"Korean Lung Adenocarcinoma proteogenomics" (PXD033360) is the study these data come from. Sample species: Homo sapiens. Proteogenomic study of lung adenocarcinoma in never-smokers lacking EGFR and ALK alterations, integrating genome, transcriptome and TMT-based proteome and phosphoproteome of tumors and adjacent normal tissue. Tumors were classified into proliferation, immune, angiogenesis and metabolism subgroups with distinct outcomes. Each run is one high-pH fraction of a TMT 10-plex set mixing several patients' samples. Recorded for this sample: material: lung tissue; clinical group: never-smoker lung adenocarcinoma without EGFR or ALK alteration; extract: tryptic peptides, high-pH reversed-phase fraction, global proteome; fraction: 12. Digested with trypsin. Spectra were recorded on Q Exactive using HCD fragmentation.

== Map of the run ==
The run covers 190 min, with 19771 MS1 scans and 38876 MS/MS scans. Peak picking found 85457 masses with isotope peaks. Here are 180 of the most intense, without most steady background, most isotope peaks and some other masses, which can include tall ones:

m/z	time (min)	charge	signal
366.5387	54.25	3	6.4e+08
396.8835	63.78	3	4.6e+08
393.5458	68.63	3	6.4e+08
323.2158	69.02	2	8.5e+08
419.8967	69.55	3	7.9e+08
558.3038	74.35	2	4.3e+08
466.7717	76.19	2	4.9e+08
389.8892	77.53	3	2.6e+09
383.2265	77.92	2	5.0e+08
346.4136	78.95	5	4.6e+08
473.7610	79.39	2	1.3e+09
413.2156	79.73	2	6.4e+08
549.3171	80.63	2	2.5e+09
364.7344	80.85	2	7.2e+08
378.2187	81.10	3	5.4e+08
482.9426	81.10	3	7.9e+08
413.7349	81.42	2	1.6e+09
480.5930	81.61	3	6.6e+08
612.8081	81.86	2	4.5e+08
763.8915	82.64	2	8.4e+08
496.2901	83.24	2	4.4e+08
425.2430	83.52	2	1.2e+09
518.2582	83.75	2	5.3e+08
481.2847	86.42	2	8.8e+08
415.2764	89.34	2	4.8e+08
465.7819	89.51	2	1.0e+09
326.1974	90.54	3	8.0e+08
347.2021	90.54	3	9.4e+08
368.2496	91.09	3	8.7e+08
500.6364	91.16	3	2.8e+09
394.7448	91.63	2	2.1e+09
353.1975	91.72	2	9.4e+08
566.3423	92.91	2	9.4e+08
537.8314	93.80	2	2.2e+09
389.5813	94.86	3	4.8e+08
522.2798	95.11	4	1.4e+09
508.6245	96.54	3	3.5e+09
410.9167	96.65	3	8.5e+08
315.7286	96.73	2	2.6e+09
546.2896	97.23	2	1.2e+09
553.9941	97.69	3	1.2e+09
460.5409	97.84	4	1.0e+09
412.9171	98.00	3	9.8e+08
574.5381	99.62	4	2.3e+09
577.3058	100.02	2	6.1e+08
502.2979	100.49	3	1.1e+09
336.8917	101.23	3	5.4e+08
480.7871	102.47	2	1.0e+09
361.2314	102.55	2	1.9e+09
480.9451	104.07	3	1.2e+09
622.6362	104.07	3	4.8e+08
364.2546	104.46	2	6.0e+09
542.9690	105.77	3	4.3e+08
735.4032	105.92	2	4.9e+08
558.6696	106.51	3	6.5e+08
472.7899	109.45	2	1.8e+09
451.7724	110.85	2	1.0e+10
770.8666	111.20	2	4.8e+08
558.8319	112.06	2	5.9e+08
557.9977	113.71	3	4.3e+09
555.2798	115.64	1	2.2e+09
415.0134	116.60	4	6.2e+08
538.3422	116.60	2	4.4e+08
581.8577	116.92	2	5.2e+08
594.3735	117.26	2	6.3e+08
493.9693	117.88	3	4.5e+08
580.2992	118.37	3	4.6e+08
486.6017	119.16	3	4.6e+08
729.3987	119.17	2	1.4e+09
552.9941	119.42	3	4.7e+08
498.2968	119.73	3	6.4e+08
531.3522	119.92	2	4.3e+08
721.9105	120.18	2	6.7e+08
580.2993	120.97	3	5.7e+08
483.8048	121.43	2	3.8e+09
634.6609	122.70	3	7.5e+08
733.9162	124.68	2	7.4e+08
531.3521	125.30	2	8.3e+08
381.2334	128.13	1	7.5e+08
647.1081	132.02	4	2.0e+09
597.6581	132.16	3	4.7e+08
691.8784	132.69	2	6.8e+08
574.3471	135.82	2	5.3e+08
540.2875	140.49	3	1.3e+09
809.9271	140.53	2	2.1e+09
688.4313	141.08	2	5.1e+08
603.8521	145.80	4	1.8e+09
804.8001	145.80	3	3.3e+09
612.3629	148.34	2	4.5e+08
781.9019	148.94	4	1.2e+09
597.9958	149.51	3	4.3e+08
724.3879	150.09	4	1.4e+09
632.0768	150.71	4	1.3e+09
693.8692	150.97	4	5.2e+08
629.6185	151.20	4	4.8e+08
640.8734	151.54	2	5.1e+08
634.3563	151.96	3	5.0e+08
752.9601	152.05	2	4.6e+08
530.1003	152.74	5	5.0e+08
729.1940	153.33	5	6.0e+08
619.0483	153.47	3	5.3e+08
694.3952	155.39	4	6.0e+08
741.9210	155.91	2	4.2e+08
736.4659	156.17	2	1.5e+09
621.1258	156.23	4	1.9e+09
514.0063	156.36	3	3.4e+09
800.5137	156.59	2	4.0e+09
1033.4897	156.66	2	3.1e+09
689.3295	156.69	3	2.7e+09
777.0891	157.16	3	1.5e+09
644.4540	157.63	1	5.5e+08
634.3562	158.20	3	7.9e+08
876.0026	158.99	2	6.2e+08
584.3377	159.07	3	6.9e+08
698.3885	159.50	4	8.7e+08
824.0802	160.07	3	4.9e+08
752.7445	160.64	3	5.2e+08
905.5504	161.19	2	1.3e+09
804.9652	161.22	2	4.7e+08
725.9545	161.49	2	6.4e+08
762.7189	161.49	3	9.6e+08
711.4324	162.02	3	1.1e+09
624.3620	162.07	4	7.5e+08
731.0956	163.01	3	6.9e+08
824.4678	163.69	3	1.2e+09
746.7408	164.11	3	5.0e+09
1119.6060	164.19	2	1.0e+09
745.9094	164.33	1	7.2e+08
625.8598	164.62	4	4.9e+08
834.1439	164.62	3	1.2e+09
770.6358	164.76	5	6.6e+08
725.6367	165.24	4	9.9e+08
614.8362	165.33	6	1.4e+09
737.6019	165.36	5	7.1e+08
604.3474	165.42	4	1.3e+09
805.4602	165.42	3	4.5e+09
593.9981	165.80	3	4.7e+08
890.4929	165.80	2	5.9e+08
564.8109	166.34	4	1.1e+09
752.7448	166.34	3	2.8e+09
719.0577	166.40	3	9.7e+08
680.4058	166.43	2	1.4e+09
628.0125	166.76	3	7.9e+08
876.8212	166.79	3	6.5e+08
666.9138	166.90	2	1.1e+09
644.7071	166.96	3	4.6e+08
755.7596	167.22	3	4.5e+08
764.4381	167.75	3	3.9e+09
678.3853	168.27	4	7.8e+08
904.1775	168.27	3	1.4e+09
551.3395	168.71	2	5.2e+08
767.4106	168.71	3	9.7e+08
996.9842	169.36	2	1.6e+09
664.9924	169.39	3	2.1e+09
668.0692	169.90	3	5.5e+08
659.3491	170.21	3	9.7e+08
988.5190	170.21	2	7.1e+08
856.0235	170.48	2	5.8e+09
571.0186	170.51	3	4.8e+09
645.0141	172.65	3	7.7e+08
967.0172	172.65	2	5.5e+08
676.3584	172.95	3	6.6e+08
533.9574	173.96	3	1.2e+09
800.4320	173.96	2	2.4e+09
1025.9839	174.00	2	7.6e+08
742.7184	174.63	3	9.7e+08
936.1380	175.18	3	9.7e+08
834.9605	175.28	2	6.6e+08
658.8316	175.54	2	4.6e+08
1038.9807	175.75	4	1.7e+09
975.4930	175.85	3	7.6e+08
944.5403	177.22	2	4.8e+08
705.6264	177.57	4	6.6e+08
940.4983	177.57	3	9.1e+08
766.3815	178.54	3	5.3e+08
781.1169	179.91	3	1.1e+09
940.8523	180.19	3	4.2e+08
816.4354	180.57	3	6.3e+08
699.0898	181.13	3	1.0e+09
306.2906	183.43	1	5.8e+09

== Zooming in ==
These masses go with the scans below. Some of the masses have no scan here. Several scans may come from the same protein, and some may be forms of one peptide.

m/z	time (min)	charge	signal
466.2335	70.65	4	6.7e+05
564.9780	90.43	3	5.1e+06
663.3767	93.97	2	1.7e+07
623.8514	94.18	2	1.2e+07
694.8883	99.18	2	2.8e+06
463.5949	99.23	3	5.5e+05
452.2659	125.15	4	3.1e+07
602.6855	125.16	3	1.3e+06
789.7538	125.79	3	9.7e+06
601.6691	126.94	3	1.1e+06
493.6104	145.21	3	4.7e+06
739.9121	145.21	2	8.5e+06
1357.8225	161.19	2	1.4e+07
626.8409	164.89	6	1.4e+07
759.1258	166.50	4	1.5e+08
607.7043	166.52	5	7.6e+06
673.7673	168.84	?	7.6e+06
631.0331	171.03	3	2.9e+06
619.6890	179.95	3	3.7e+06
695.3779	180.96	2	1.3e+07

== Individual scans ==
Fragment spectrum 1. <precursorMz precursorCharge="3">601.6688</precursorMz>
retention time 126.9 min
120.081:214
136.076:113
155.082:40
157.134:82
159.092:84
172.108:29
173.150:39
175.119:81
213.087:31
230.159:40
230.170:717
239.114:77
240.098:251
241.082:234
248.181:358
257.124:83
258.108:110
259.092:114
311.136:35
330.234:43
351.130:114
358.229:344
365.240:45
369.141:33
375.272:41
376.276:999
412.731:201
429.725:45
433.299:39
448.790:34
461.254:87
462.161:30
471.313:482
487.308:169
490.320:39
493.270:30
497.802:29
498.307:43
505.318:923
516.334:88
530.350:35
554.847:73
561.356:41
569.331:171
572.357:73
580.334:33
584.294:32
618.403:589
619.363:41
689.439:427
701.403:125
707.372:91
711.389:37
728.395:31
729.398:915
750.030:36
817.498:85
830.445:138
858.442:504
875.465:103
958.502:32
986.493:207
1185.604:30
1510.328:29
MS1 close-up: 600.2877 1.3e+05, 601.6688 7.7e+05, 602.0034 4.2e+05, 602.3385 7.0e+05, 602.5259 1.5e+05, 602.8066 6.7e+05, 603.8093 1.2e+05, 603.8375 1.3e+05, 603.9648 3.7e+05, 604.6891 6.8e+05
Rank 1: [TMT6plex]-QLEEEQQALQ[Deamidated]K[TMT6plex] [99%]
Ions assigned:
  376.276 y1
  505.318 y2
  618.403 y3
  689.439 y4
  817.498 y5
  358.229 b1
  471.313 b2
  729.398 b4
  858.442 b5
  986.493 b6
  1185.604 b8
  487.308 y2-18
  711.389 b4-18
  330.234 a1
  572.357 a3
  701.403 a4
  830.445 a5
  958.502 a6
  240.098 internal-EQ-18
  241.082 internal-EE-18
  257.124 internal-QQ
  258.108 internal-EQ
  259.092 internal-EE
  230.170 whole tag

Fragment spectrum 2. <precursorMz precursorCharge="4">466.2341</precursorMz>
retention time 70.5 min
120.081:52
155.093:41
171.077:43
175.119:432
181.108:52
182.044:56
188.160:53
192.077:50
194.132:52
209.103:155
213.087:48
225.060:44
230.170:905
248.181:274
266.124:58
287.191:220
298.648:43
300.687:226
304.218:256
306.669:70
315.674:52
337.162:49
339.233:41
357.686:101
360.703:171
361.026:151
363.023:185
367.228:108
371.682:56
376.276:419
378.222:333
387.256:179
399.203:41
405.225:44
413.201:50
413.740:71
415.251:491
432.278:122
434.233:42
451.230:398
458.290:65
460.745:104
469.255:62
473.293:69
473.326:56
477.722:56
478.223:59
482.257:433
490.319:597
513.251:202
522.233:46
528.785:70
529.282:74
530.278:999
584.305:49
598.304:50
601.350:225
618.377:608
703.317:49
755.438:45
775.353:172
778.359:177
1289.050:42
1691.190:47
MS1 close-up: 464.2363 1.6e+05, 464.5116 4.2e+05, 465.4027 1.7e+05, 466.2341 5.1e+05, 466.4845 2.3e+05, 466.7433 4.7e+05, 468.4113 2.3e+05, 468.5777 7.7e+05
Rank 1: [TMT6plex]-GQDM[Oxidation]ETEAHQNK[TMT6plex] [99%]
Ions assigned:
  376.276 y1
  490.319 y2
  618.377 y3
  755.438 y4
  378.222 y4^2
  413.740 y5^2
  528.785 y7^2
  287.191 b1
  415.251 b2
  530.278 b3
  473.293 y2-17
  601.350 y3-17
  405.225 y5-17^2
  469.255 y6-18^2
  584.305 y8-18^2
  513.251 b3-17
  387.256 a2
  181.108 internal-AH-28
  209.103 internal-AH
  266.124 internal-HQ
  337.162 internal-AHQ
  230.170 whole tag
  529.282 y7^2+i

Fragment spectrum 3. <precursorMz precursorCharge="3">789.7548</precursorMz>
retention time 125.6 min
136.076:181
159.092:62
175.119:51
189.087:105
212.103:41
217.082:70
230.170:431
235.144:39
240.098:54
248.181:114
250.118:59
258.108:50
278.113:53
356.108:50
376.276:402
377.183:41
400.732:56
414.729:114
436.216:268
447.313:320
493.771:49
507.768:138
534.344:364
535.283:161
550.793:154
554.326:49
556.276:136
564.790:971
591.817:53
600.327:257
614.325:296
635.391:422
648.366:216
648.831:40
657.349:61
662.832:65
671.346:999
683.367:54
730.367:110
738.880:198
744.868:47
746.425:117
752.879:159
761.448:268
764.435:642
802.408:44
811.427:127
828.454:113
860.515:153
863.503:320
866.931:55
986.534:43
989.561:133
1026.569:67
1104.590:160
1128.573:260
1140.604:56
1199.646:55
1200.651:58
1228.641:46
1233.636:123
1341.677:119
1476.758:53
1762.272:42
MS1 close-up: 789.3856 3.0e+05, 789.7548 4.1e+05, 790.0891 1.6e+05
Rank 1: [TMT6plex]-NRAEQWNVNYVETSAK[TMT6plex] [99%]
Ions assigned:
  376.276 y1
  447.313 y2
  534.344 y3
  635.391 y4
  764.435 y5
  863.503 y6
  1026.569 y7
  1140.604 y8
  828.454 b5
  414.729 b5^2
  507.768 b6^2
  1128.573 b7
  564.790 b7^2
  614.325 b8^2
  1341.677 b9
  671.346 b9^2
  752.879 b10^2
  802.408 b11^2
  866.931 b12^2
  746.425 y5-18
  554.326 b3-17
  683.367 b4-17
  811.427 b5-17
  556.276 b7-17^2
  662.832 b9-17^2
  189.087 internal-TS
  240.098 internal-EQ-18
  250.118 internal-NY-28
  258.108 internal-EQ
  278.113 internal-NY
  377.183 internal-VNY
  136.076 Imm-Y
  159.092 Imm-W
  230.170 whole tag

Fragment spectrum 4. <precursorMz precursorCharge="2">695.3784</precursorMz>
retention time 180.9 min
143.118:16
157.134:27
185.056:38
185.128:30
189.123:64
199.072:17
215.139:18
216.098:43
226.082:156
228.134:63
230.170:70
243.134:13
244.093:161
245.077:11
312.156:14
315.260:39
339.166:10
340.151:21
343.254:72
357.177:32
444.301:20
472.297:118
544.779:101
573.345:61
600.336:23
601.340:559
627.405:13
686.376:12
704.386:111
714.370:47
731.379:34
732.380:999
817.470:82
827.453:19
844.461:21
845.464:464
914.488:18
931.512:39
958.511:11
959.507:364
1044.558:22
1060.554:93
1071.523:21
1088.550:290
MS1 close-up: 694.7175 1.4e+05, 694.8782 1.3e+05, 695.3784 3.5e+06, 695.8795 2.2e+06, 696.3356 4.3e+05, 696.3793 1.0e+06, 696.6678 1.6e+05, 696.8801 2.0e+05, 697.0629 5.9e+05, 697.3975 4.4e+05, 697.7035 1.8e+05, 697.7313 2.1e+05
Rank 1: [TMT6plex]-LEEMINELAV [99%]
Ions assigned:
  189.123 y2
  343.254 b1
  472.297 b2
  601.340 b3
  732.380 b4
  845.464 b5
  959.507 b6
  1088.550 b7
  714.370 b4-18
  827.453 b5-18
  1071.523 b7-17
  315.260 a1
  444.301 a2
  573.345 a3
  704.386 a4
  817.470 a5
  931.512 a6
  1060.554 a7
  686.376 precursor-18^2
  157.134 internal-LA-28
  185.128 internal-LA
  215.139 internal-EL-28
  216.098 internal-NE-28
  226.082 internal-NE-18
  228.134 internal-IN
  243.134 internal-EL
  244.093 internal-NE
  339.166 internal-INE-18
  357.177 internal-INE
  230.170 whole tag

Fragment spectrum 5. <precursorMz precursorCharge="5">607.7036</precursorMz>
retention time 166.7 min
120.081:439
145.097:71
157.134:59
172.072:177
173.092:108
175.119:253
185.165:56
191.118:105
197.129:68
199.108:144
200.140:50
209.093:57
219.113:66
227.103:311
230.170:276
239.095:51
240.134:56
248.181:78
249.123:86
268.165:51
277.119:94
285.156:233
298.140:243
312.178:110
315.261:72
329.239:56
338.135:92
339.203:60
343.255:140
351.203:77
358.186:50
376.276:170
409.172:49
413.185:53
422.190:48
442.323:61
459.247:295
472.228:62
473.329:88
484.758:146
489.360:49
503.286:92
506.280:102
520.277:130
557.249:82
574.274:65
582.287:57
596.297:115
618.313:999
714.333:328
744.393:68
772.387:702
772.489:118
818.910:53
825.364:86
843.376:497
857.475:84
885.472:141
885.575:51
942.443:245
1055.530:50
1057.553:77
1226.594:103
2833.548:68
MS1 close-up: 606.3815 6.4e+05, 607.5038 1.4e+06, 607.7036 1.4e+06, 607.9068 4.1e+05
Rank 1: [TMT6plex]-IC[Carbamidomethyl]DPGLTAFEPEALGNLVEGM[Oxidation]DFHR as its M+1 isotope [80%]; [TMT6plex]-IC[Carbamidomethyl]DPGLTAFEP[Oxidation]EALGNLVEGMDFHR as its M+1 isotope [5%]
Ions assigned, assuming the first:
  175.119 y1
  312.178 y2
  459.247 y3
  574.274 y4
  343.255 b1
  503.286 b2
  618.313 b3
  772.387 b5
  885.472 b6
  1057.553 b8
  557.249 y4-17
  714.333 y6-64
  843.376 y7-64
  942.443 y8-64
  1055.530 y9-64
  1226.594 y11-64
  315.261 a1
  744.393 a5
  857.475 a6
  268.165 internal-PGL
  285.156 internal-LGN
  298.140 internal-PEA
  582.287 internal-PEALGN
  120.081 Imm-F
  230.170 whole tag

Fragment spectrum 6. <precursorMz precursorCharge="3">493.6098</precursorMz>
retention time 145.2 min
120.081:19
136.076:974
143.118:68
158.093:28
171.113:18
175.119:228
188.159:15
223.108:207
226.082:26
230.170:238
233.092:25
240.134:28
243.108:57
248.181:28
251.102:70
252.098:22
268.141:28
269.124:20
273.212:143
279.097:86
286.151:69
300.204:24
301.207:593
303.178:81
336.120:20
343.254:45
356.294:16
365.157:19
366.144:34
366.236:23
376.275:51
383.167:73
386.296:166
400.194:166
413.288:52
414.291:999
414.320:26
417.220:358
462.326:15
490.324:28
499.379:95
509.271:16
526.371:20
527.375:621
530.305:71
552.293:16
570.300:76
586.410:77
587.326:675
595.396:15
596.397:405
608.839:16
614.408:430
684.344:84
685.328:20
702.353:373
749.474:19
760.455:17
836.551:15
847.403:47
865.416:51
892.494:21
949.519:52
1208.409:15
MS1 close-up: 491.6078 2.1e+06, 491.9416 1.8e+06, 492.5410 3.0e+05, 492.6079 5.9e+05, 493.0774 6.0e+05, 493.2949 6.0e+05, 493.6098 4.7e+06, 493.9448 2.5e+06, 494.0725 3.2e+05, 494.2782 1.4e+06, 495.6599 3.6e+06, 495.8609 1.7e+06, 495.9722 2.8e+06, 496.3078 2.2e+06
Rank 1: [TMT6plex]-ALLSYDGLNQR [99%]
Ions assigned:
  175.119 y1
  303.178 y2
  417.220 y3
  530.305 y4
  587.326 y5
  702.353 y6
  865.416 y7
  301.207 b1
  414.291 b2
  527.375 b3
  614.408 b4
  892.494 b6
  949.519 b7
  158.093 y1-17
  286.151 y2-17
  400.194 y3-17
  570.300 y5-17
  684.344 y6-18
  685.328 y6-17
  847.403 y7-18
  596.397 b4-18
  273.212 a1
  386.296 a2
  499.379 a3
  586.410 a4
  143.118 internal-GL-28
  171.113 internal-GL
  223.108 internal-SY-28
  233.092 internal-SY-18
  243.108 internal-NQ
  251.102 internal-SY
  279.097 internal-YD
  336.120 internal-YDG
  136.076 Imm-Y
  230.170 whole tag

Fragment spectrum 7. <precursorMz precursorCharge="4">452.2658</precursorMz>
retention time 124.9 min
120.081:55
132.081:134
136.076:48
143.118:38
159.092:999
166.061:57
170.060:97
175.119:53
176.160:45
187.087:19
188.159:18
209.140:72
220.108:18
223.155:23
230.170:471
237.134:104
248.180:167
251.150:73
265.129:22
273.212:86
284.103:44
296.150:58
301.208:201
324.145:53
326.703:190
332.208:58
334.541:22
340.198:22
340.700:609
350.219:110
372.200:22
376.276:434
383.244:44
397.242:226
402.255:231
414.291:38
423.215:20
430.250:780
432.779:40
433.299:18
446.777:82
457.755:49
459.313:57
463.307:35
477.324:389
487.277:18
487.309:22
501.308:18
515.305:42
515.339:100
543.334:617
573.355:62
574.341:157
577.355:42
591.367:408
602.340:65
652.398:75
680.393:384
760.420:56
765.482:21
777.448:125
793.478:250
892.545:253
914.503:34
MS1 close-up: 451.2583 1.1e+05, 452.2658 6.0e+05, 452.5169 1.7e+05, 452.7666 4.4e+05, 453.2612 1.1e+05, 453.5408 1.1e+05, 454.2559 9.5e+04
Rank 1: [TMT6plex]-AELHLVHWNTK[TMT6plex] [99%]
Ions assigned:
  376.276 y1
  477.324 y2
  591.367 y3
  777.448 y4
  914.503 y5
  457.755 y5^2
  301.208 b1
  430.250 b2
  543.334 b3
  680.393 b4
  340.700 b4^2
  793.478 b5
  397.242 b5^2
  892.545 b6
  446.777 b6^2
  515.305 b7^2
  459.313 y2-18
  573.355 y3-18
  574.341 y3-17
  760.420 y4-17
  273.212 a1
  402.255 a2
  515.339 a3
  652.398 a4
  765.482 a5
  209.140 internal-VH-28
  223.155 internal-LH-28
  237.134 internal-VH
  251.150 internal-LH
  296.150 internal-HW-28
  324.145 internal-HW
  350.219 internal-HLV
  423.215 internal-VHW
  487.277 internal-HLVH
  159.092 Imm-W
  230.170 whole tag

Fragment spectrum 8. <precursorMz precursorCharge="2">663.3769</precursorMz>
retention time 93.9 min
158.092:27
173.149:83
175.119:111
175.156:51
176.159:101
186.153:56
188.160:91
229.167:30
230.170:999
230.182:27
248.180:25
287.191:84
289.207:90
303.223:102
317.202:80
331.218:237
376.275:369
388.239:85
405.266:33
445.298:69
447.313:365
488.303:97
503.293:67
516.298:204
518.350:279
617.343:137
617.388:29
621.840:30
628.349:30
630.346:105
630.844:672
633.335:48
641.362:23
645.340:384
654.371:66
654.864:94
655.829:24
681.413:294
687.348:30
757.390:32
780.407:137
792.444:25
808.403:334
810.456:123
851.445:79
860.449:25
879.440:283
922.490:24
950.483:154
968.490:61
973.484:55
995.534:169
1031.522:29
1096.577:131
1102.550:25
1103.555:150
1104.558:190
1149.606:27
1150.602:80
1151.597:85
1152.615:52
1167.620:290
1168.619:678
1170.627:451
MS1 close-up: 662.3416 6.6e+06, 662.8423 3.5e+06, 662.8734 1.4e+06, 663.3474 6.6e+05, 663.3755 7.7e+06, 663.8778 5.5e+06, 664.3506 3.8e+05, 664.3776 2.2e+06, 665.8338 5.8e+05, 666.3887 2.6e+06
Rank 1: [TMT6plex]-TGQEYAAK[TMT6plex] [99%]
Ions assigned:
  376.275 y1
  447.313 y2
  518.350 y3
  681.413 y4
  810.456 y5
  995.534 y7
  331.218 b1
  388.239 b2
  516.298 b3
  645.340 b4
  808.403 b5
  879.440 b6
  950.483 b7
  792.444 y5-18
  303.223 a1
  488.303 a3
  617.343 a4
  780.407 a5
  851.445 a6
  654.371 precursor-18^2
  654.864 precursor-17^2
  230.170 whole tag

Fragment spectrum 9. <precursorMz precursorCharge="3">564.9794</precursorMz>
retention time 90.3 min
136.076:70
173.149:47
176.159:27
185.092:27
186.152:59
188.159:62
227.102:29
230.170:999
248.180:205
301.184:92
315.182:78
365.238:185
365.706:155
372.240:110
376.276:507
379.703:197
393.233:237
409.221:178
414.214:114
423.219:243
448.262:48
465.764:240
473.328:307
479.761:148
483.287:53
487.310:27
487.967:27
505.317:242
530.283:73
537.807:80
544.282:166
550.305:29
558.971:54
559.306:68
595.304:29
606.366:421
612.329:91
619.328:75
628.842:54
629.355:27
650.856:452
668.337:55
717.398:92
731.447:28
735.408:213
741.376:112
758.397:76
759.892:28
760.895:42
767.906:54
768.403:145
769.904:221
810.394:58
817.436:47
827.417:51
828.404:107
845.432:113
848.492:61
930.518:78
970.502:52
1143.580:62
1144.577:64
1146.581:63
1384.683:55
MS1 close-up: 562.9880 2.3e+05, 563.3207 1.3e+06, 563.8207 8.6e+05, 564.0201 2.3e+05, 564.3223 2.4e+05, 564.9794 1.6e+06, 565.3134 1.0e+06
Rank 1: [TMT6plex]-RGGEESLETEK[TMT6plex] [99%]
Ions assigned:
  376.276 y1
  505.317 y2
  606.366 y3
  735.408 y4
  848.492 y5
  629.355 b4
  315.182 b4^2
  758.397 b5
  379.703 b5^2
  845.432 b6
  423.219 b6^2
  479.761 b7^2
  544.282 b8^2
  487.310 y2-18
  717.398 y4-18
  483.287 b3-17
  612.329 b4-17
  741.376 b5-17
  827.417 b6-18
  828.404 b6-17
  414.214 b6-18^2
  817.436 a6
  558.971 precursor-18^3
  559.306 precursor-17^3
  230.170 whole tag

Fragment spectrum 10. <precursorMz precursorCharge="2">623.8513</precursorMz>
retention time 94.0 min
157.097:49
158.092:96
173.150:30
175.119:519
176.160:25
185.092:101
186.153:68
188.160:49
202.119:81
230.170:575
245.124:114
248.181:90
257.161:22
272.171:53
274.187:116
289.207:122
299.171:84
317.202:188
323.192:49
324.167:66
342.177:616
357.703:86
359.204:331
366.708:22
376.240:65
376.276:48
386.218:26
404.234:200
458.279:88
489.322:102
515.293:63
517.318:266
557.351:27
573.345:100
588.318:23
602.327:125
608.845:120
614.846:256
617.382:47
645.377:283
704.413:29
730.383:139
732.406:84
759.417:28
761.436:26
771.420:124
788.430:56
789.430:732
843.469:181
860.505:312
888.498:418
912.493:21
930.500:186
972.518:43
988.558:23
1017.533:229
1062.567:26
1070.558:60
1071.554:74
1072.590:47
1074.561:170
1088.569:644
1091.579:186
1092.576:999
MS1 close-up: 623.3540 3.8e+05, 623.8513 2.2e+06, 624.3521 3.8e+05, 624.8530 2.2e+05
Rank 1: [TMT6plex]-SSLQSGVPSR [99%]
Ions assigned:
  175.119 y1
  359.204 y3
  515.293 y5
  602.327 y6
  730.383 y7
  843.469 y8
  930.500 y9
  317.202 b1
  404.234 b2
  517.318 b3
  645.377 b4
  732.406 b5
  789.430 b6
  888.498 b7
  1072.590 b9
  158.092 y1-17
  245.124 y2-17
  342.177 y3-17
  912.493 y9-18
  771.420 b6-18
  289.207 a1
  376.240 a2
  489.322 a3
  617.382 a4
  704.413 a5
  761.436 a6
  860.505 a7
  614.846 precursor-18^2
  157.097 internal-GV
  185.092 internal-PS
  230.170 whole tag

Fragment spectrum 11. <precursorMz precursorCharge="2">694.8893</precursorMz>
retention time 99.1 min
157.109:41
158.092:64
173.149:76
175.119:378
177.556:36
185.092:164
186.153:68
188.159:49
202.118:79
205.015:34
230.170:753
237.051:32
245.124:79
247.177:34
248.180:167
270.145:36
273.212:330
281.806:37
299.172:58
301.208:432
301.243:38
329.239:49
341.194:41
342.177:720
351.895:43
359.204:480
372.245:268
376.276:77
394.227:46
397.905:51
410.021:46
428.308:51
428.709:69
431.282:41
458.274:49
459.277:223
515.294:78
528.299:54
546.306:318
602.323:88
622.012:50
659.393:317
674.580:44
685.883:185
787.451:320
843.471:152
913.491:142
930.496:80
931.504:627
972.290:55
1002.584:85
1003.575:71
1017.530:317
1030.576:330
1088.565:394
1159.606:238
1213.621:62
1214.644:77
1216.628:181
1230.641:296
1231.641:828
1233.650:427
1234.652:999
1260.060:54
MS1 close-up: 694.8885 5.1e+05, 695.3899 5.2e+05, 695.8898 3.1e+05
Against scan 10, the neutral mass is about 142.08 Da heavier. Recurring here: scan 10's y1, y3, y5, y6, y8 and y9. Moved by the same mass: scan 10's b1 to 459.277 (b3 here), b2 to 546.306 (b4 here), b3 to 659.393 (b5 here), b4 to 787.451 (b6 here), b6 to 931.504 (b8 here).
Rank 1: [TMT6plex]-AASSLQSGVPSR [99%]
Ions assigned:
  175.119 y1
  359.204 y3
  458.274 y4
  515.294 y5
  602.323 y6
  843.471 y8
  930.496 y9
  1017.530 y10
  1088.565 y11
  301.208 b1
  372.245 b2
  459.277 b3
  546.306 b4
  659.393 b5
  787.451 b6
  931.504 b8
  1030.576 b9
  1214.644 b11
  157.109 y1-18
  158.092 y1-17
  245.124 y2-17
  341.194 y3-18
  342.177 y3-17
  528.299 b4-18
  913.491 b8-18
  273.212 a1
  431.282 a3
  1002.584 a9
  685.883 precursor-18^2
  185.092 internal-PS
  230.170 whole tag

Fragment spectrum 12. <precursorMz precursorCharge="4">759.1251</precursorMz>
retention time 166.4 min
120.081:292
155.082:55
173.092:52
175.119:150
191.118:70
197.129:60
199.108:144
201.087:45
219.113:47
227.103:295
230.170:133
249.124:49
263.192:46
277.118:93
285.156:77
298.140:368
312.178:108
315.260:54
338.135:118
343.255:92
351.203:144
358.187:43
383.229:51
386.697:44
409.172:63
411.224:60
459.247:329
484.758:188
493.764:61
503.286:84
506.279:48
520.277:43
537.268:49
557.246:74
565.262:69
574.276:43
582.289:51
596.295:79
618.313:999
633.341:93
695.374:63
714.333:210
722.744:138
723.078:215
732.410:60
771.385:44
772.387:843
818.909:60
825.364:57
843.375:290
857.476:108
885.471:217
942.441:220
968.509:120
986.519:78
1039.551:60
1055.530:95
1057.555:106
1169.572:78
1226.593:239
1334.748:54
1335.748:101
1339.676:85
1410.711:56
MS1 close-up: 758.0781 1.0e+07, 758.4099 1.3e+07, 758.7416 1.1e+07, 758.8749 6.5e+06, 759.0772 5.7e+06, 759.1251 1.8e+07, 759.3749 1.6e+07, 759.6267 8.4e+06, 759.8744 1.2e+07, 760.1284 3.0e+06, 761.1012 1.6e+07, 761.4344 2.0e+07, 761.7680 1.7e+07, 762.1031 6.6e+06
Rank 1: [TMT6plex]-IC[Carbamidomethyl]DPGLTAFEPEALGNLVEGM[Oxidation]DFHR [80%]; [TMT6plex]-IC[Carbamidomethyl]DPGLTAFEP[Oxidation]EALGNLVEGMDFHR [5%]
Ions assigned, assuming the first:
  175.119 y1
  312.178 y2
  459.247 y3
  574.276 y4
  343.255 b1
  503.286 b2
  618.313 b3
  772.387 b5
  885.471 b6
  986.519 b7
  1057.555 b8
  557.246 y4-17
  714.333 y6-64
  843.375 y7-64
  942.441 y8-64
  1055.530 y9-64
  1169.572 y10-64
  1226.593 y11-64
  1339.676 y12-64
  1410.711 y13-64
  968.509 b7-18
  1039.551 b8-18
  315.260 a1
  857.476 a6
  155.082 internal-PG
  173.092 internal-TA
  191.118 internal-AF-28
  199.108 internal-EP-28
  201.087 internal-EA
  219.113 internal-AF
  227.103 internal-EP
  249.124 internal-FE-28
  277.118 internal-FE
  285.156 internal-LGN
  298.140 internal-PEA
  411.224 internal-PEAL
  582.289 internal-PEALGN
  120.081 Imm-F
  230.170 whole tag

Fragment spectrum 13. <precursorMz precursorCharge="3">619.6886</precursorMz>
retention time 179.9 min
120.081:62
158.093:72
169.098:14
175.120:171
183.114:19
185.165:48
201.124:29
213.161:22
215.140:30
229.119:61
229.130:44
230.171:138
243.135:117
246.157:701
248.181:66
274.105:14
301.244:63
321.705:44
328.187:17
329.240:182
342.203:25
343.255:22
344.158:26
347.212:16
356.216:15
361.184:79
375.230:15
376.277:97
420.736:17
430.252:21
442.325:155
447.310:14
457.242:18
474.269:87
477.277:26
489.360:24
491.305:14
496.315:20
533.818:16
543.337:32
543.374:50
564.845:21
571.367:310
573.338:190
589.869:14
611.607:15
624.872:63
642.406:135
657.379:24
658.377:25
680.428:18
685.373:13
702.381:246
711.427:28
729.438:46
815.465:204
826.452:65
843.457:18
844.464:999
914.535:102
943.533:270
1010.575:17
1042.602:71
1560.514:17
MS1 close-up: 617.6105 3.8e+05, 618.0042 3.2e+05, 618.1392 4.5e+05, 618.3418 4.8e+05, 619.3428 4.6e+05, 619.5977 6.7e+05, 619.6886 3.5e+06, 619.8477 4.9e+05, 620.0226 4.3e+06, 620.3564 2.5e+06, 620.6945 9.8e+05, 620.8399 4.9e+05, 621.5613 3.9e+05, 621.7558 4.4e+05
Rank 1: [TMT6plex]-VIEASDVVLEVLDAR [99%]
Ions assigned:
  175.120 y1
  246.157 y2
  361.184 y3
  474.269 y4
  573.338 y5
  702.381 y6
  815.465 y7
  914.535 y8
  329.240 b1
  442.325 b2
  571.367 b3
  642.406 b4
  729.438 b5
  844.464 b6
  943.533 b7
  1042.602 b8
  158.093 y1-17
  229.130 y2-17
  344.158 y3-17
  457.242 y4-17
  711.427 b5-18
  826.452 b6-18
  301.244 a1
  543.374 a3
  185.165 internal-VL-28
  201.124 internal-EV-28
  213.161 internal-VL
  215.140 internal-IE-28
  229.119 internal-EV
  243.135 internal-IE
  274.105 internal-ASD
  328.187 internal-VLD
  342.203 internal-VLE
  230.171 whole tag

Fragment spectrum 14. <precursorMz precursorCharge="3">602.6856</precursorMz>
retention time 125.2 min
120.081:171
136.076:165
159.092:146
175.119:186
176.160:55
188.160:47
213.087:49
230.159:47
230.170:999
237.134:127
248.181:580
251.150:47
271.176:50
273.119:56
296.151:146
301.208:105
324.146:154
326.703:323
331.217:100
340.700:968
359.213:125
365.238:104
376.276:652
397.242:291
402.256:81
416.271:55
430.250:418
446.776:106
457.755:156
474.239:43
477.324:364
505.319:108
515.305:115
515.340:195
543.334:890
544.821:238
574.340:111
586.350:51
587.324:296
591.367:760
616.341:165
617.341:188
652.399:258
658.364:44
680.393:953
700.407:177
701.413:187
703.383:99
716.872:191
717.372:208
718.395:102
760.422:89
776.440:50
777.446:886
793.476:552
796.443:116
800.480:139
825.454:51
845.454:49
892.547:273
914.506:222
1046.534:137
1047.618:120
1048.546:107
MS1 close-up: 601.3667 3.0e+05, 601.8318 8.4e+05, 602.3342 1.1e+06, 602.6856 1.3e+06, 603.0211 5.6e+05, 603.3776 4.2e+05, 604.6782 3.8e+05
The same neutral mass as scan 7, in a different charge state and at about the same time. The peaks in common include that scan's b6^2, b7^2, y1, y2, y3, y4, y5 and y5^2.
Rank 1: [TMT6plex]-AELHLVHWNTK[TMT6plex] [99%]
Ions assigned:
  376.276 y1
  477.324 y2
  591.367 y3
  777.446 y4
  914.506 y5
  457.755 y5^2
  301.208 b1
  430.250 b2
  543.334 b3
  680.393 b4
  340.700 b4^2
  793.476 b5
  397.242 b5^2
  892.547 b6
  446.776 b6^2
  515.305 b7^2
  230.159 y2-18^2
  574.340 y3-17
  760.422 y4-17
  402.256 a2
  515.340 a3
  652.399 a4
  237.134 internal-VH
  251.150 internal-LH
  296.151 internal-HW-28
  324.146 internal-HW
  159.092 Imm-W
  230.170 whole tag

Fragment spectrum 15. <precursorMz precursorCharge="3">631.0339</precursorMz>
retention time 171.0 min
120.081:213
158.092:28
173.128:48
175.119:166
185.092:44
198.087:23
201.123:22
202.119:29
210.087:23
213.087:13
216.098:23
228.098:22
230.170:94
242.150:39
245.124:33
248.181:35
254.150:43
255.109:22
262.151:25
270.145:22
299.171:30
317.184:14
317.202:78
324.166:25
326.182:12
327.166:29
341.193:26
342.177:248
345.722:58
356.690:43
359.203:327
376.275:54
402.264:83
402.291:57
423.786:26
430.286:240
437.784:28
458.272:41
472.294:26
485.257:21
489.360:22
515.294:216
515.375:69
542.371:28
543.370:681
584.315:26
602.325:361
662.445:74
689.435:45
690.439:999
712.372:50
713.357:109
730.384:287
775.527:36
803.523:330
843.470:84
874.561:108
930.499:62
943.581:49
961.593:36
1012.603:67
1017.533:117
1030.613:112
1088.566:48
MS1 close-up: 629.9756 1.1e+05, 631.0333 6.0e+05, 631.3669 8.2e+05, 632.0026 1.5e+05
Relative to scan 11, the neutral mass is about 502.32 Da heavier. Shared peaks include scan 11's y3, y4, y5, y6, y8, y9, y10 and y11. Shifted by that mass: that scan's b1 to 803.523 (b5 here), b2 to 874.561 (b6 here), b3 to 961.593 (b7 here).
Rank 1: [TMT6plex]-LLIYAASSLQSGVPSR [99%]
Ions assigned:
  175.119 y1
  262.151 y2
  359.203 y3
  458.272 y4
  515.294 y5
  602.325 y6
  730.384 y7
  843.470 y8
  930.499 y9
  1017.533 y10
  1088.566 y11
  803.523 b5
  874.561 b6
  961.593 b7
  158.092 y1-17
  245.124 y2-17
  341.193 y3-18
  342.177 y3-17
  584.315 y6-18
  712.372 y7-18
  713.357 y7-17
  356.690 y7-18^2
  943.581 b7-18
  1030.613 b8-18
  775.527 a5
  173.128 internal-SL-28
  185.092 internal-PS
  198.087 internal-QS-18
  201.123 internal-SL
  216.098 internal-QS
  242.150 internal-LQ
  254.150 internal-GVP
  230.170 whole tag

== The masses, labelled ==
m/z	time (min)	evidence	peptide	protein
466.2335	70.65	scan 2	[TMT6plex]-GQDM[Oxidation]ETEAHQNK[TMT6plex]	TMED2
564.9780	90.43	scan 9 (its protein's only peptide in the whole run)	[TMT6plex]-RGGEESLETEK[TMT6plex]	PALM3 (rests on one peptide)
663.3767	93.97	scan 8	[TMT6plex]-TGQEYAAK[TMT6plex]	CAMK2D (or a close relative)
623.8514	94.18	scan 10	[TMT6plex]-SSLQSGVPSR	IGKV1D-12 (or a close relative)
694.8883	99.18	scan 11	[TMT6plex]-AASSLQSGVPSR	IGKV1D-12 (or a close relative)
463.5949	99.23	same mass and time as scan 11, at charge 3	[TMT6plex]-AASSLQSGVPSR	IGKV1D-12 (or a close relative)
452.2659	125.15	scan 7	[TMT6plex]-AELHLVHWNTK[TMT6plex]	CA2
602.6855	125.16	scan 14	[TMT6plex]-AELHLVHWNTK[TMT6plex]	CA2
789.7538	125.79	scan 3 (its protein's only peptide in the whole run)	[TMT6plex]-NRAEQWNVNYVETSAK[TMT6plex]	RALA (rests on one peptide)
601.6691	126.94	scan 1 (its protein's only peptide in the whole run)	[TMT6plex]-QLEEEQQALQ[Deamidated]K[TMT6plex]	TPM2 (rests on one peptide)
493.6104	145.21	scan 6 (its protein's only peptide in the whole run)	[TMT6plex]-ALLSYDGLNQR	EPDR1 (rests on one peptide)
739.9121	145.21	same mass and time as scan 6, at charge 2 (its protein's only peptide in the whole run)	[TMT6plex]-ALLSYDGLNQR	EPDR1 (rests on one peptide)
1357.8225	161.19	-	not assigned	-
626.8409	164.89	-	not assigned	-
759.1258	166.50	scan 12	[TMT6plex]-IC[Carbamidomethyl]DPGLTAFEPEALGNLVEGM[Oxidation]DFHR (site uncertain)	CAMK2D
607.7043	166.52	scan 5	[TMT6plex]-IC[Carbamidomethyl]DPGLTAFEPEALGNLVEGM[Oxidation]DFHR as its M+1 isotope (site uncertain)	CAMK2D
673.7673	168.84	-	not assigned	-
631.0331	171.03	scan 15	[TMT6plex]-LLIYAASSLQSGVPSR	IGKV1D-12 (or a close relative)
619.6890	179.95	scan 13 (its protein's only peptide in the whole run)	[TMT6plex]-VIEASDVVLEVLDAR	GNL3 (rests on one peptide)
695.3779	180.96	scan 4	[TMT6plex]-LEEMINELAV	TMED2

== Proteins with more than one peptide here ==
- Scans 2 and 4: 2 peptides of Transmembrane emp24 domain-containing protein 2 (TMED2, Q15363). These scans cover residues 118-139 of its 201 residues.
- Scans 5, 8 and 12: 2 peptides of Calcium/calmodulin-dependent protein kinase type II subunit delta (CAMK2D, Q13557). These scans cover residues 36-43 and 372-396 of its 499 residues. 1 of the peptides could also come from a close relative.
- Scans 10, 11 and 15: 3 peptides of Immunoglobulin kappa variable 1D-12 (IGKV1D-12, P01611). These scans cover residues 68-83 of its 117 residues. Each could also come from a close relative.